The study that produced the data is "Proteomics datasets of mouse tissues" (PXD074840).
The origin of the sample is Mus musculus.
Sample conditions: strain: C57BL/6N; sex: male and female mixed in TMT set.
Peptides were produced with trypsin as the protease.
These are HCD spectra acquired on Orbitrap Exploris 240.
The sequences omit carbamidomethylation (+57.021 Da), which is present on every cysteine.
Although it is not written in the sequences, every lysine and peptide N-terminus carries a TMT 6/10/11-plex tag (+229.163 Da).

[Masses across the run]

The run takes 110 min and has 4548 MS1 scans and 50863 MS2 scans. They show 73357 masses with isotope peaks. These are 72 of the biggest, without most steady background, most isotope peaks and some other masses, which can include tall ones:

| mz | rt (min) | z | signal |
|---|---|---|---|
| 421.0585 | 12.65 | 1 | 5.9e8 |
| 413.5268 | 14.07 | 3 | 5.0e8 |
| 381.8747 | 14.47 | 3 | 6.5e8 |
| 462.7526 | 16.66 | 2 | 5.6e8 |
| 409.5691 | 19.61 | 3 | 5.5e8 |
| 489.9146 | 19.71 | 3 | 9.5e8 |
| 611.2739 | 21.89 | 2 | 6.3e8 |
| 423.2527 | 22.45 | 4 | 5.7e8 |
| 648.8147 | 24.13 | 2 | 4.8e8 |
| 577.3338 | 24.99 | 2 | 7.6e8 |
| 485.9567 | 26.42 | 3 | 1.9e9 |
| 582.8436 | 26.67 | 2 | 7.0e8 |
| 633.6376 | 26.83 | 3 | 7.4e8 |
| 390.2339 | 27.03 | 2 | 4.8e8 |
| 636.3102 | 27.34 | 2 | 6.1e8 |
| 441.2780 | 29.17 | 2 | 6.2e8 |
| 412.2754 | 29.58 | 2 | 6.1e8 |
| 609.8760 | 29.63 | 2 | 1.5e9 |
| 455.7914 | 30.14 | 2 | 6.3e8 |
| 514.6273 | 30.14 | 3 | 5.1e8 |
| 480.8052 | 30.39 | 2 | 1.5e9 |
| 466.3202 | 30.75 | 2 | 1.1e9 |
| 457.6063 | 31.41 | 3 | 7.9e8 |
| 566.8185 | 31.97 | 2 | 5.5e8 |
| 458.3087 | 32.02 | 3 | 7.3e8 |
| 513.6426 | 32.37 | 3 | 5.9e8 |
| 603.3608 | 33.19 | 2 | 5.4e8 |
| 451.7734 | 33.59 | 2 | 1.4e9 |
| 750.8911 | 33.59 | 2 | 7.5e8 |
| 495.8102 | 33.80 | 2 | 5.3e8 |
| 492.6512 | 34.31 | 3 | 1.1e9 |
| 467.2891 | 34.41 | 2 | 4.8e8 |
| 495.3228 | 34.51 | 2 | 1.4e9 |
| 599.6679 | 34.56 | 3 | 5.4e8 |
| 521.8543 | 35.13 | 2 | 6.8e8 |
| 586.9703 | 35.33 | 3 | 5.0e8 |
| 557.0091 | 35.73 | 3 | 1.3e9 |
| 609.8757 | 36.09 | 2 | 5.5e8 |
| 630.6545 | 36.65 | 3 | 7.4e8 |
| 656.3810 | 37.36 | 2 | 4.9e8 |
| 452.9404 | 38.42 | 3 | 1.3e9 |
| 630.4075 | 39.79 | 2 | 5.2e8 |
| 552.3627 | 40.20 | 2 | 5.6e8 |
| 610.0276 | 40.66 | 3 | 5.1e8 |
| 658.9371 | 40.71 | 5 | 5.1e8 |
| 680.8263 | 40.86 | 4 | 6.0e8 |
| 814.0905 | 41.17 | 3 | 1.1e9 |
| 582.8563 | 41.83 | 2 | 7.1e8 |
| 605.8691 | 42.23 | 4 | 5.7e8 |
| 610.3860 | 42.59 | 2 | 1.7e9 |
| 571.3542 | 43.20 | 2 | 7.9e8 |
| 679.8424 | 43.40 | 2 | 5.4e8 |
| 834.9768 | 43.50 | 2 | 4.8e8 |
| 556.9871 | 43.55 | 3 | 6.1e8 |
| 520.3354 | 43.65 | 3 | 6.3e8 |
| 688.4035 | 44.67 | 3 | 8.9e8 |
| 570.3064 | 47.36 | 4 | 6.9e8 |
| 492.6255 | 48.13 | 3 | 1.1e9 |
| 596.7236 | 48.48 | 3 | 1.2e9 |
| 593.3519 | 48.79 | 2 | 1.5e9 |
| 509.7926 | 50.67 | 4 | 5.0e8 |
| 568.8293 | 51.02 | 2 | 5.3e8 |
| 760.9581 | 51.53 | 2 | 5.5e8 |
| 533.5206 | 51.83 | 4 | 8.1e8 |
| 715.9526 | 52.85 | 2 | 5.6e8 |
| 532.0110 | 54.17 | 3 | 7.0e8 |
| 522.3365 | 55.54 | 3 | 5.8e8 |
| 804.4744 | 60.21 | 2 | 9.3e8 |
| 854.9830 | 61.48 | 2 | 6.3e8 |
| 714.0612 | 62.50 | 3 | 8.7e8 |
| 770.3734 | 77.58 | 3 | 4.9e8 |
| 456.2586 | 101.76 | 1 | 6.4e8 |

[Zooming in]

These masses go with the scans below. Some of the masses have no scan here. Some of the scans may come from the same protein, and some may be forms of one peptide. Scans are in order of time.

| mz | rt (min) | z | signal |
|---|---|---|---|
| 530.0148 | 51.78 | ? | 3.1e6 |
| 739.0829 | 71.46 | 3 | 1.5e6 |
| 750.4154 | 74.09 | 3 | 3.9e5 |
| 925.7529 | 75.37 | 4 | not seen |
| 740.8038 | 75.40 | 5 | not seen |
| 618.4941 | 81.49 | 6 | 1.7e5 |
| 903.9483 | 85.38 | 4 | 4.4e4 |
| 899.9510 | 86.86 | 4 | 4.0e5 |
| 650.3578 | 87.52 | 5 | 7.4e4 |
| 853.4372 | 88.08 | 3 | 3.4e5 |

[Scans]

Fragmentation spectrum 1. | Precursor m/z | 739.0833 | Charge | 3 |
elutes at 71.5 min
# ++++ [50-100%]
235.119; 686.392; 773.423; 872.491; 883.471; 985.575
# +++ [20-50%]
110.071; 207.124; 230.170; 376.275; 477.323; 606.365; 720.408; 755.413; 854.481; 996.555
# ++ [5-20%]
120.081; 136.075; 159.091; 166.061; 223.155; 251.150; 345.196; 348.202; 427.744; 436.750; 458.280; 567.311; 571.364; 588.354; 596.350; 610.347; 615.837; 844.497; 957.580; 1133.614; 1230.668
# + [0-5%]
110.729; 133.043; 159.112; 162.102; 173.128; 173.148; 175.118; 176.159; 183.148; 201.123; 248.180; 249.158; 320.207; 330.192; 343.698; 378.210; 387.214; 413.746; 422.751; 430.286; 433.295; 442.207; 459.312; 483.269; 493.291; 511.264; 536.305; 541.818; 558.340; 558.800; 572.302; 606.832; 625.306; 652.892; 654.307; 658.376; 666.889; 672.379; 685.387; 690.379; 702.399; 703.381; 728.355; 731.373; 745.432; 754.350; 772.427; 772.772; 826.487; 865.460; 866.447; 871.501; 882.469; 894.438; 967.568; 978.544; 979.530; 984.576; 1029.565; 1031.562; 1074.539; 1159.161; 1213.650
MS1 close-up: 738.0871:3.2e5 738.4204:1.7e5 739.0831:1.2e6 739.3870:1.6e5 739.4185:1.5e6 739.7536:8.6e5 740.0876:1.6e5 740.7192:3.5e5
Peak identities:
Imm-H 110.071
Imm-Y 136.075
internal-PH-28 207.124
internal-HL-28 223.155
whole tag 230.170
internal-PH 235.119
internal-HL 251.150
b1 345.196
internal-LPH 348.202
y1 376.275
a2 430.286
b2 458.280
y2-18 459.312
y2 477.323
internal-PHLY 511.264
y7-17^2 558.800
y7^2 567.311
b3 571.364
y3-18 588.354
y3 606.365
y8-18^2 606.832
b9^2 610.347
y8^2 615.837
internal-PHLYN 625.306
b10^2 666.889
y9^2 672.379
b4 686.392
y4-18 702.399
y4-17 703.381
y4 720.408
a5 745.432
internal-PHLYNE 754.350
b5-18 755.413
b5 773.423
a6 844.497
b6-18 854.481
y5-18 865.460
y5-17 866.447
b6 872.491
y5 883.471
a7 957.580
b7-18 967.568
y6-18 978.544
y6-17 979.530
b7 985.575
y6 996.555
y7 1133.614
y8-17 1213.650
y8 1230.668
Matches:
1. DLLDSVLPHLYNETK (prob. 99%)
From: Cullin-associated NEDD8-dissociated protein 1 (Cand1, Q6ZQ38)

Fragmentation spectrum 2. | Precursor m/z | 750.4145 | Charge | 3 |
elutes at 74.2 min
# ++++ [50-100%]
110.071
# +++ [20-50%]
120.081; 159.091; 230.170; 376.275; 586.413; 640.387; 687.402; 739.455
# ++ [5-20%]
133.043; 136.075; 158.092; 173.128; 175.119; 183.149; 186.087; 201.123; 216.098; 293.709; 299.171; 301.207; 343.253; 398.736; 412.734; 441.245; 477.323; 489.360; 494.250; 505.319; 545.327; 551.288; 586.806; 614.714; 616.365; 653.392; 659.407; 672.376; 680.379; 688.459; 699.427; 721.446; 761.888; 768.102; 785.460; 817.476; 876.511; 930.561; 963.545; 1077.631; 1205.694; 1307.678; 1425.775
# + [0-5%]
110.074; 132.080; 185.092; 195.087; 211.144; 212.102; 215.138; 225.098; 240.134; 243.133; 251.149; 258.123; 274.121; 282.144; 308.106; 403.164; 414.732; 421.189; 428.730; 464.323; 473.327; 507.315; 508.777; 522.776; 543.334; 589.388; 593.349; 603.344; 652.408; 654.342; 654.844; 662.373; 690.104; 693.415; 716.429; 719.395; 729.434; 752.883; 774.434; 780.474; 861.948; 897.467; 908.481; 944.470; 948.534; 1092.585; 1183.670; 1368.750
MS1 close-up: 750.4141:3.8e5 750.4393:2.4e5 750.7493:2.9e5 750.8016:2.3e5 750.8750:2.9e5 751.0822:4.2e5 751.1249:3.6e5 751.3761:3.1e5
Peak identities:
Imm-H 110.071
Imm-F 120.081
Imm-Y 136.075
y1-17 158.092
y1 175.119
whole tag 230.170
b1 301.207
b6^2 412.734
b7^2 441.245
b8^2 522.776
b3 545.327
b9^2 551.288
b10^2 586.806
y5 603.344
b4 616.365
a5 659.407
b5 687.402
y6 716.429
y7 817.476
y8 930.561
y9 1077.631
y11 1205.694
y12 1368.750
y13 1425.775
Matches:
1. APFAAHGYGAFLTLSILDR (prob. 99%)
From: Proteasome subunit beta type-2 (Psmb2, Q9R1P3)

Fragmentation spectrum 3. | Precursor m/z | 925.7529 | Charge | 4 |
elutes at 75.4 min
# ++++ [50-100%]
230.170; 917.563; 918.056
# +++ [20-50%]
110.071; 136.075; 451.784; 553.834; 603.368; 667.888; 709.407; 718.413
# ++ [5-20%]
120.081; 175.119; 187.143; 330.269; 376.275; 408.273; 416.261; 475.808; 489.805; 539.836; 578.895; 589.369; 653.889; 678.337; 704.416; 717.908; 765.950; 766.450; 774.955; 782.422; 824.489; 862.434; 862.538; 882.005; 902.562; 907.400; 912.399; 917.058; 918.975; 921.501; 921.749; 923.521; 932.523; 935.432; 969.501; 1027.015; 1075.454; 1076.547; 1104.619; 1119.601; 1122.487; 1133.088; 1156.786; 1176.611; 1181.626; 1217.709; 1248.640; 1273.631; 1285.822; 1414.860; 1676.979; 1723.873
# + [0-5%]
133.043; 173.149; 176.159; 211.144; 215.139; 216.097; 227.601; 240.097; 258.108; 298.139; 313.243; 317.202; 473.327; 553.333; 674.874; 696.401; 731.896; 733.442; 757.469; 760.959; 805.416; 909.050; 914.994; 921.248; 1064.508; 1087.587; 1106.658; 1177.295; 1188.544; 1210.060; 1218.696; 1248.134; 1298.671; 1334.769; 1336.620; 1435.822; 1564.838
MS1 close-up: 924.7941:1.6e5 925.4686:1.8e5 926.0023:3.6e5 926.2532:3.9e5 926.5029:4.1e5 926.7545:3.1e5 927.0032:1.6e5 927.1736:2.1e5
Peak identities:
Imm-C(cam) 133.043
Imm-Y 136.075
y1 175.119
internal-TI-28 187.143
internal-TI 215.139
internal-TN 216.097
whole tag 230.170
internal-EQ-18 240.097
internal-EQ 258.108
b3^2 408.273
y3 416.261
y5^2 451.784
b4^2 489.805
b5^2 553.834
b6^2 603.368
b7^2 667.888
y9^2 674.874
b8-18^2 709.407
b8^2 718.413
y10^2 731.896
b9-18^2 765.950
b9-18^2 M+1 766.450
b9^2 774.955
y11^2 782.422
b10^2 824.489
y12^2 862.434
b11^2 882.005
y5 902.562
y13^2 918.975
precursor-18^4 921.248
precursor-17^4 921.501
precursor-17^4 M+1 921.749
b12-18^2 923.521
b12^2 932.523
y14^2 969.501
y15^2 1027.015
y16^2 1076.547
y7-17 1087.587
y7 1104.619
b5 1106.658
b15^2 1119.601
y17^2 1133.088
y8 1217.709
y19^2 1248.134
y19^2 M+1 1248.640
b7 1334.769
b8 1435.822
y12 1723.873
Matches:
1. VKEYQVETIVDTLCTNMLSDKEQLR (prob. 99%)
From: Cullin-associated NEDD8-dissociated protein 1 (Cand1, Q6ZQ38)

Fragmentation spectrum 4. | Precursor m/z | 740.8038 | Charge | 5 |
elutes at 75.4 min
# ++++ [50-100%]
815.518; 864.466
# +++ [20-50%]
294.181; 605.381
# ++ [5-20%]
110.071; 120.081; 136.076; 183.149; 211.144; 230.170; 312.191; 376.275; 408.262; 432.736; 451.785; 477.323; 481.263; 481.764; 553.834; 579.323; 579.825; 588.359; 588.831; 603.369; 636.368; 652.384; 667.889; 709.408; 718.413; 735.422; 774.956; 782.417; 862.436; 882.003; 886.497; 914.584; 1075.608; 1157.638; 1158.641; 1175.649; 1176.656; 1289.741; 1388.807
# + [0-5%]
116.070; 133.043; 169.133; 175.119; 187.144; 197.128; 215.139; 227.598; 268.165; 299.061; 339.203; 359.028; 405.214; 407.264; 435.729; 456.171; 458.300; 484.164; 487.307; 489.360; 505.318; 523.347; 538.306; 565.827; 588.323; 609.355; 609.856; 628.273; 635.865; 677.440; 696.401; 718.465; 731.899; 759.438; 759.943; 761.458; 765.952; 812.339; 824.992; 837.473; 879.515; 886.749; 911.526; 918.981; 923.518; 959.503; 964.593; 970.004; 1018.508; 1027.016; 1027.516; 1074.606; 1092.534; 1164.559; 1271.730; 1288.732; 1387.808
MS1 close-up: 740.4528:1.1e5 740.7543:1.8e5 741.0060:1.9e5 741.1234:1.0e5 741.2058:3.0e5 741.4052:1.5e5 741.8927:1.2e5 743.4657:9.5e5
Same neutral mass as scan 3, at another charge and at about the same time. The peaks in common include scan 3's b11^2, y1, y5^2, y10^2, y11^2, y12^2, y13^2 and y15^2.
Peak identities:
Imm-C(cam) 133.043
Imm-Y 136.076
y1 175.119
whole tag 230.170
y5^2 451.785
b5^2 553.834
b6^2 603.369
y8^2 609.355
y8^2 M+1 609.856
b7^2 667.889
b8-18^2 709.408
b8^2 718.413
y10^2 731.899
b9-18^2 765.952
b9^2 774.956
y11^2 782.417
y12^2 862.436
b11^2 882.003
y13^2 918.981
b12-18^2 923.518
y15-17^2 1018.508
y15^2 1027.016
y15^2 M+1 1027.516
Matches:
1. VKEYQVETIVDTLCTNMLSDKEQLR (prob. 99%)
From: Cullin-associated NEDD8-dissociated protein 1 (Cand1, Q6ZQ38)

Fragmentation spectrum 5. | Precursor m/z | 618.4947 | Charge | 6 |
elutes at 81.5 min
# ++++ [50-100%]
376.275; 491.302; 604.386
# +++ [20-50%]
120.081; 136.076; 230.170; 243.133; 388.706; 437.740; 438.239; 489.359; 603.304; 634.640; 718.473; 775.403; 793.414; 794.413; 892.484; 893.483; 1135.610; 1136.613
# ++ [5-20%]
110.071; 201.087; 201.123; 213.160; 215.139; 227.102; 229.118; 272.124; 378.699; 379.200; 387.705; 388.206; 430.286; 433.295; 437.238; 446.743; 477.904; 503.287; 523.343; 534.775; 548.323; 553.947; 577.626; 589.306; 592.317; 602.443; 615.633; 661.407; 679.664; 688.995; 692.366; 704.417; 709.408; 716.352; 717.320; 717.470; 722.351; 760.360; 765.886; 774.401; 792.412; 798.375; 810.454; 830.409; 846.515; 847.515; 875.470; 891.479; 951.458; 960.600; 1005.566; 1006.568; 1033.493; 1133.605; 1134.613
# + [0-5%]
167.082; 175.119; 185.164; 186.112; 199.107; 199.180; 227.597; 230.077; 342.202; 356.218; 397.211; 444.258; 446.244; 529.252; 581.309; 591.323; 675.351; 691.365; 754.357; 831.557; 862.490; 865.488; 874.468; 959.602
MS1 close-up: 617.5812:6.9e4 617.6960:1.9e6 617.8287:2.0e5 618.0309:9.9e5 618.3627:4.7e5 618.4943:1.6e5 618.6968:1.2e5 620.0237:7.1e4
Peak identities:
Imm-H 110.071
Imm-F 120.081
Imm-Y 136.076
whole tag 230.170
internal-AEA 272.124
internal-DLL 342.202
y1 376.275
b10^3 477.904
y2 489.359
b7^2 534.775
y3 602.443
b8^2 603.304
b14^3 615.633
b15^3 634.640
b16^3 688.995
b10^2 716.352
b18^3 760.360
b11^2 765.886
b19^3 798.375
b15^2 951.458
Matches:
1. FRPGDEHHPEVQADGYVDNLAEAVDLLLK (prob. 90%)
From: Phospholysine phosphohistidine inorganic pyrophosphate phosphatase (Lhpp, Q9D7I5)

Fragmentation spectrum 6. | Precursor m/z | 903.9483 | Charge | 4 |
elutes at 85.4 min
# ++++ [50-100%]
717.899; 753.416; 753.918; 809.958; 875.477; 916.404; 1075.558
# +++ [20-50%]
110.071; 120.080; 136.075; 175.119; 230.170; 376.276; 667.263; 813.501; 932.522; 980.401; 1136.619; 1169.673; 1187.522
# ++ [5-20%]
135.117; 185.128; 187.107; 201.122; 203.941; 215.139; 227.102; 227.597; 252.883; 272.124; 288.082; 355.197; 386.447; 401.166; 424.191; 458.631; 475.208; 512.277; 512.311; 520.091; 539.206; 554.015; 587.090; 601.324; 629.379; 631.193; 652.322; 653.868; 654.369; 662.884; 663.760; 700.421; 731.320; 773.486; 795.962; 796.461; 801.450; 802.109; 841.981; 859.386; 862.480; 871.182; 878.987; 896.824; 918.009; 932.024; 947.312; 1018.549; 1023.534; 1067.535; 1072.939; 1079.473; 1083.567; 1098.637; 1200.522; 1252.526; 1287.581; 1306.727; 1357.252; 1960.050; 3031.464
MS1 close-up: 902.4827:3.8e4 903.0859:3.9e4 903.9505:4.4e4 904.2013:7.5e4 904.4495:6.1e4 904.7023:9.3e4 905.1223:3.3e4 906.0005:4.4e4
Peak identities:
Imm-H 110.071
y1 175.119
internal-AL 185.128
whole tag 230.170
internal-VGD 272.124
internal-GDD 288.082
internal-IGDD 401.166
y4-64 475.208
y4 539.206
b4 629.379
b11^2 653.868
b11^2 M+1 654.369
y5 667.263
b5 700.421
b12^2 717.899
y6-64 731.320
b13^2 753.416
b13^2 M+1 753.918
b14-17^2 801.450
b14^2 809.958
b6 813.501
y8-64 859.386
b15^2 875.477
y9-64 916.404
b16^2 932.024
b16^2 M+1 932.522
y9 980.401
b19^2 1075.558
y10 1079.473
b9 1098.637
b10 1169.673
y12-64 1187.522
b11 1306.727
Matches:
1. SALQAIGVEAHQAIMIGDDIVGDVGGAQQCGM[Oxidation]R (prob. 99%)
From: Phospholysine phosphohistidine inorganic pyrophosphate phosphatase (Lhpp, Q9D7I5)

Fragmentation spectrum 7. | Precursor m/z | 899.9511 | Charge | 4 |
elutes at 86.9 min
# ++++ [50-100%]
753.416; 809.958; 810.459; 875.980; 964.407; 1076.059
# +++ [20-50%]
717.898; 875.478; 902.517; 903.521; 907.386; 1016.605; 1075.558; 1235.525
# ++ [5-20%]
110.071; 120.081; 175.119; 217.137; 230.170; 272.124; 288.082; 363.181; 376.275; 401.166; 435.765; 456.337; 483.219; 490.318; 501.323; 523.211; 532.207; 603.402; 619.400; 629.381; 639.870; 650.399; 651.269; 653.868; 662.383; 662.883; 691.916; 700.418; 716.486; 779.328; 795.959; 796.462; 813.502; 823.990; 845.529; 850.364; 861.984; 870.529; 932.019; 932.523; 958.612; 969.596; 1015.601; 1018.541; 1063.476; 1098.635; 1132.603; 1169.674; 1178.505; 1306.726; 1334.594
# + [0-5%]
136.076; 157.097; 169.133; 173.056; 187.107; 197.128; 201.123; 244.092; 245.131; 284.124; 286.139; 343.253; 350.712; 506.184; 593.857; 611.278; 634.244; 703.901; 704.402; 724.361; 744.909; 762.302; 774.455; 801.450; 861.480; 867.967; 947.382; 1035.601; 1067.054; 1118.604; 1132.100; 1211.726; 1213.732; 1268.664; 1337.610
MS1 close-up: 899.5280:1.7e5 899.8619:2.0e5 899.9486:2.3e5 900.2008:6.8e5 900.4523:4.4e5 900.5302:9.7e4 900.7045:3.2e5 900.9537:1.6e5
Relative to scan 6, this peptide measures about 15.99 Da lighter. Shared peaks include that scan's b11^2, b12^2, b13^2, b14^2, b15^2, b16^2, b19^2 and y1. Shifted by that mass: that scan's y4 to 523.211, y5 to 651.269, y9 to 964.407, y10 to 1063.476.
Peak identities:
Imm-H 110.071
internal-GV 157.097
internal-GD 173.056
y1 175.119
internal-IM-28 217.137
whole tag 230.170
internal-IM 245.131
internal-VGD 272.124
internal-GVE 286.139
internal-GDD 288.082
y3 363.181
internal-IGDD 401.166
b3 501.323
y4-17 506.184
y4 523.211
b4 629.381
y5-17 634.244
y5 651.269
b11^2 653.868
b5 700.418
b12^2 717.898
b13-17^2 744.909
b13^2 753.416
y6-17 762.302
y6 779.328
b14-17^2 801.450
b14^2 809.958
b14^2 M+1 810.459
b6 813.502
y7 850.364
b7 870.529
b15^2 875.478
b15^2 M+1 875.980
y8 907.386
b16^2 932.019
b16^2 M+1 932.523
y9-17 947.382
y9 964.407
b8 969.596
y10 1063.476
b19-17^2 1067.054
b19^2 1075.558
b19^2 M+1 1076.059
b9 1098.635
b20^2 1132.100
b20^2 M+1 1132.603
b10 1169.674
y11 1178.505
y12 1235.525
b11 1306.726
y13 1334.594
Matches:
1. SALQAIGVEAHQAIMIGDDIVGDVGGAQQCGMR (prob. 99%)
From: Phospholysine phosphohistidine inorganic pyrophosphate phosphatase (Lhpp, Q9D7I5)
Likely interfering peptide: LLYPADIPVGNDQLLELLNK/3 at m/z 899.53, with y1 376.275, b2 456.337, y2 490.318, y3 603.402, b3 619.400, y4 716.486, y5 845.529, b6 902.517, y6 958.612, b7 1015.601, b9 1211.726

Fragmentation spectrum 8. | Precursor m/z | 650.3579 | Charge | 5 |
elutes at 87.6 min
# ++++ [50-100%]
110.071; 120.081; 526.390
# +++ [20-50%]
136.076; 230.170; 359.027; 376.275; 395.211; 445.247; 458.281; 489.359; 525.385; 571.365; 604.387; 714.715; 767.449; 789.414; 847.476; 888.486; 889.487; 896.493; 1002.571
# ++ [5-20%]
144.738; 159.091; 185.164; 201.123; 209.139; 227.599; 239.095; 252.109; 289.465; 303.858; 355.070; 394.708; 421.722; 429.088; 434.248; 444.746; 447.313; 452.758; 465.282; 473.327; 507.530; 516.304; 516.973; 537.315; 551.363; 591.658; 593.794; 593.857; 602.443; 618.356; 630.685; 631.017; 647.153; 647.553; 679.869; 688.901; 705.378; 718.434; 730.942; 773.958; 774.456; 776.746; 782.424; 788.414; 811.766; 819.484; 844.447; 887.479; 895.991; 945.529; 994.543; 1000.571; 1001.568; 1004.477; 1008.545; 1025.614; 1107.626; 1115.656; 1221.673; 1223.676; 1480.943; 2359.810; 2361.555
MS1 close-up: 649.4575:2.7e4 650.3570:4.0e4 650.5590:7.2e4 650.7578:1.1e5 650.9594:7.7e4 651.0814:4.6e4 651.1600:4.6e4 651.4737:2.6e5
Peak identities:
Imm-H 110.071
Imm-F 120.081
Imm-Y 136.076
whole tag 230.170
internal-NH 252.109
y1 376.275
y5^2 452.758
b2 458.281
y2 489.359
y9^3 516.304
b3 571.365
y3 604.387
y12^3 630.685
y12^3 M+1 631.017
b9^2 679.869
y7^2 688.901
b4 718.434
y4 767.449
y9^2 773.958
y9^2 M+1 774.456
a5 819.484
b5 847.476
y5-17 887.479
y11^2 895.991
y11^2 M+1 896.493
y12^2 945.529
b6 994.543
b7 1107.626
b8 1221.673
Matches:
1. LDIFEFLNHVEDGLKDHYDIK (prob. 99%)
From: Cullin-associated NEDD8-dissociated protein 1 (Cand1, Q6ZQ38)

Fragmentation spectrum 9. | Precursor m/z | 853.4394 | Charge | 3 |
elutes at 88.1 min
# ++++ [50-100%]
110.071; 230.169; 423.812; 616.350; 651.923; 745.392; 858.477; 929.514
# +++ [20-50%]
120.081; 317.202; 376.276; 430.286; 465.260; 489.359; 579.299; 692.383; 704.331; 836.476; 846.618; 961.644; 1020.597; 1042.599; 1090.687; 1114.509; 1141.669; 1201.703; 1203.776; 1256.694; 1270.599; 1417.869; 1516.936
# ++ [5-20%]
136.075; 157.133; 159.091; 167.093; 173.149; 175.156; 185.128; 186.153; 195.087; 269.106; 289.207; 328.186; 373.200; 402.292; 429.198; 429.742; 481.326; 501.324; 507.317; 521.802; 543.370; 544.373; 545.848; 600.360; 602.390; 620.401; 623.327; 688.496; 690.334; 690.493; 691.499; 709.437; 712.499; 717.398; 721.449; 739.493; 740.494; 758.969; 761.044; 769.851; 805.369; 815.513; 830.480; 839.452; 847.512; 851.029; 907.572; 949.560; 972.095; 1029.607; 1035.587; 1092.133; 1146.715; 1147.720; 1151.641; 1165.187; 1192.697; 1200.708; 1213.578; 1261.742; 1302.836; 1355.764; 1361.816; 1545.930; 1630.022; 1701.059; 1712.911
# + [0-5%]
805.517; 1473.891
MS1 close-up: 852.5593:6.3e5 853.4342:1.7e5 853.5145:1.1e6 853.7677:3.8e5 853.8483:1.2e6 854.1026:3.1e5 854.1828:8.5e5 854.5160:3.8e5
Peak identities:
Imm-H 110.071
Imm-F 120.081
whole tag 230.169
a1 289.207
b1 317.202
y1 376.276
y2 507.317
b3 579.299
y3-18 602.390
y3 620.401
b4 692.383
b10^2 704.331
y4 721.449
b11^2 769.851
b12^2 805.369
y5 836.476
b5 839.452
y6 949.560
y7 1020.597
b7 1114.509
y8 1151.641
b8 1213.578
b9 1270.599
Matches:
1. SFDIFCDVGHMALDTLMK (prob. 90%)
From: Cytochrome P450 4B1 (Cyp4b1, Q64462)
Likely interfering peptide: SLADELALVDVLEDKLK/3 at m/z 853.51, with b2 430.286, y2 489.359, b3 501.324, b4 616.350, b5 745.392, y3 846.618, b6 858.477, b7 929.514, y4 961.644, b8 1042.599, y5 1090.687, b9 1141.669, y6 1203.776, b10 1256.694, y7 1302.836, b11 1355.764, y8 1417.869, y9 1516.936, y10 1630.022, y11 1701.059, b14 1712.911

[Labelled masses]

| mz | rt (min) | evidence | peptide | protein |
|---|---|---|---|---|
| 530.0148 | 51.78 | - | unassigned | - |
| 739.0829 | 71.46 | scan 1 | DLLDSVLPHLYNETK | Cand1 |
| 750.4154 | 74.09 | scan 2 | APFAAHGYGAFLTLSILDR | Psmb2 |
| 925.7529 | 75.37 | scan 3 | VKEYQVETIVDTLCTNMLSDKEQLR | Cand1 |
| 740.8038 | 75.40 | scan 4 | VKEYQVETIVDTLCTNMLSDKEQLR | Cand1 |
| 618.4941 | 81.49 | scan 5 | FRPGDEHHPEVQADGYVDNLAEAVDLLLK | Lhpp |
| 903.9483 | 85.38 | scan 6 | SALQAIGVEAHQAIMIGDDIVGDVGGAQQCGM[Oxidation]R | Lhpp |
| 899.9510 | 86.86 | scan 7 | SALQAIGVEAHQAIMIGDDIVGDVGGAQQCGMR | Lhpp |
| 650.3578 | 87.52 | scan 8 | LDIFEFLNHVEDGLKDHYDIK | Cand1 |
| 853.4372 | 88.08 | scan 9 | SFDIFCDVGHMALDTLMK | Cyp4b1 |

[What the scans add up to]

- Scans 1, 3, 4 and 8: 3 peptides of Cullin-associated NEDD8-dissociated protein 1 (Cand1, Q6ZQ38). These scans cover residues 79-103, 1043-1057 and 1100-1120 of its 1230 residues.
- Scans 5, 6 and 7: 2 peptides of Phospholysine phosphohistidine inorganic pyrophosphate phosphatase (Lhpp, Q9D7I5). These scans cover residues 197-229 and 238-266 of its 270 residues.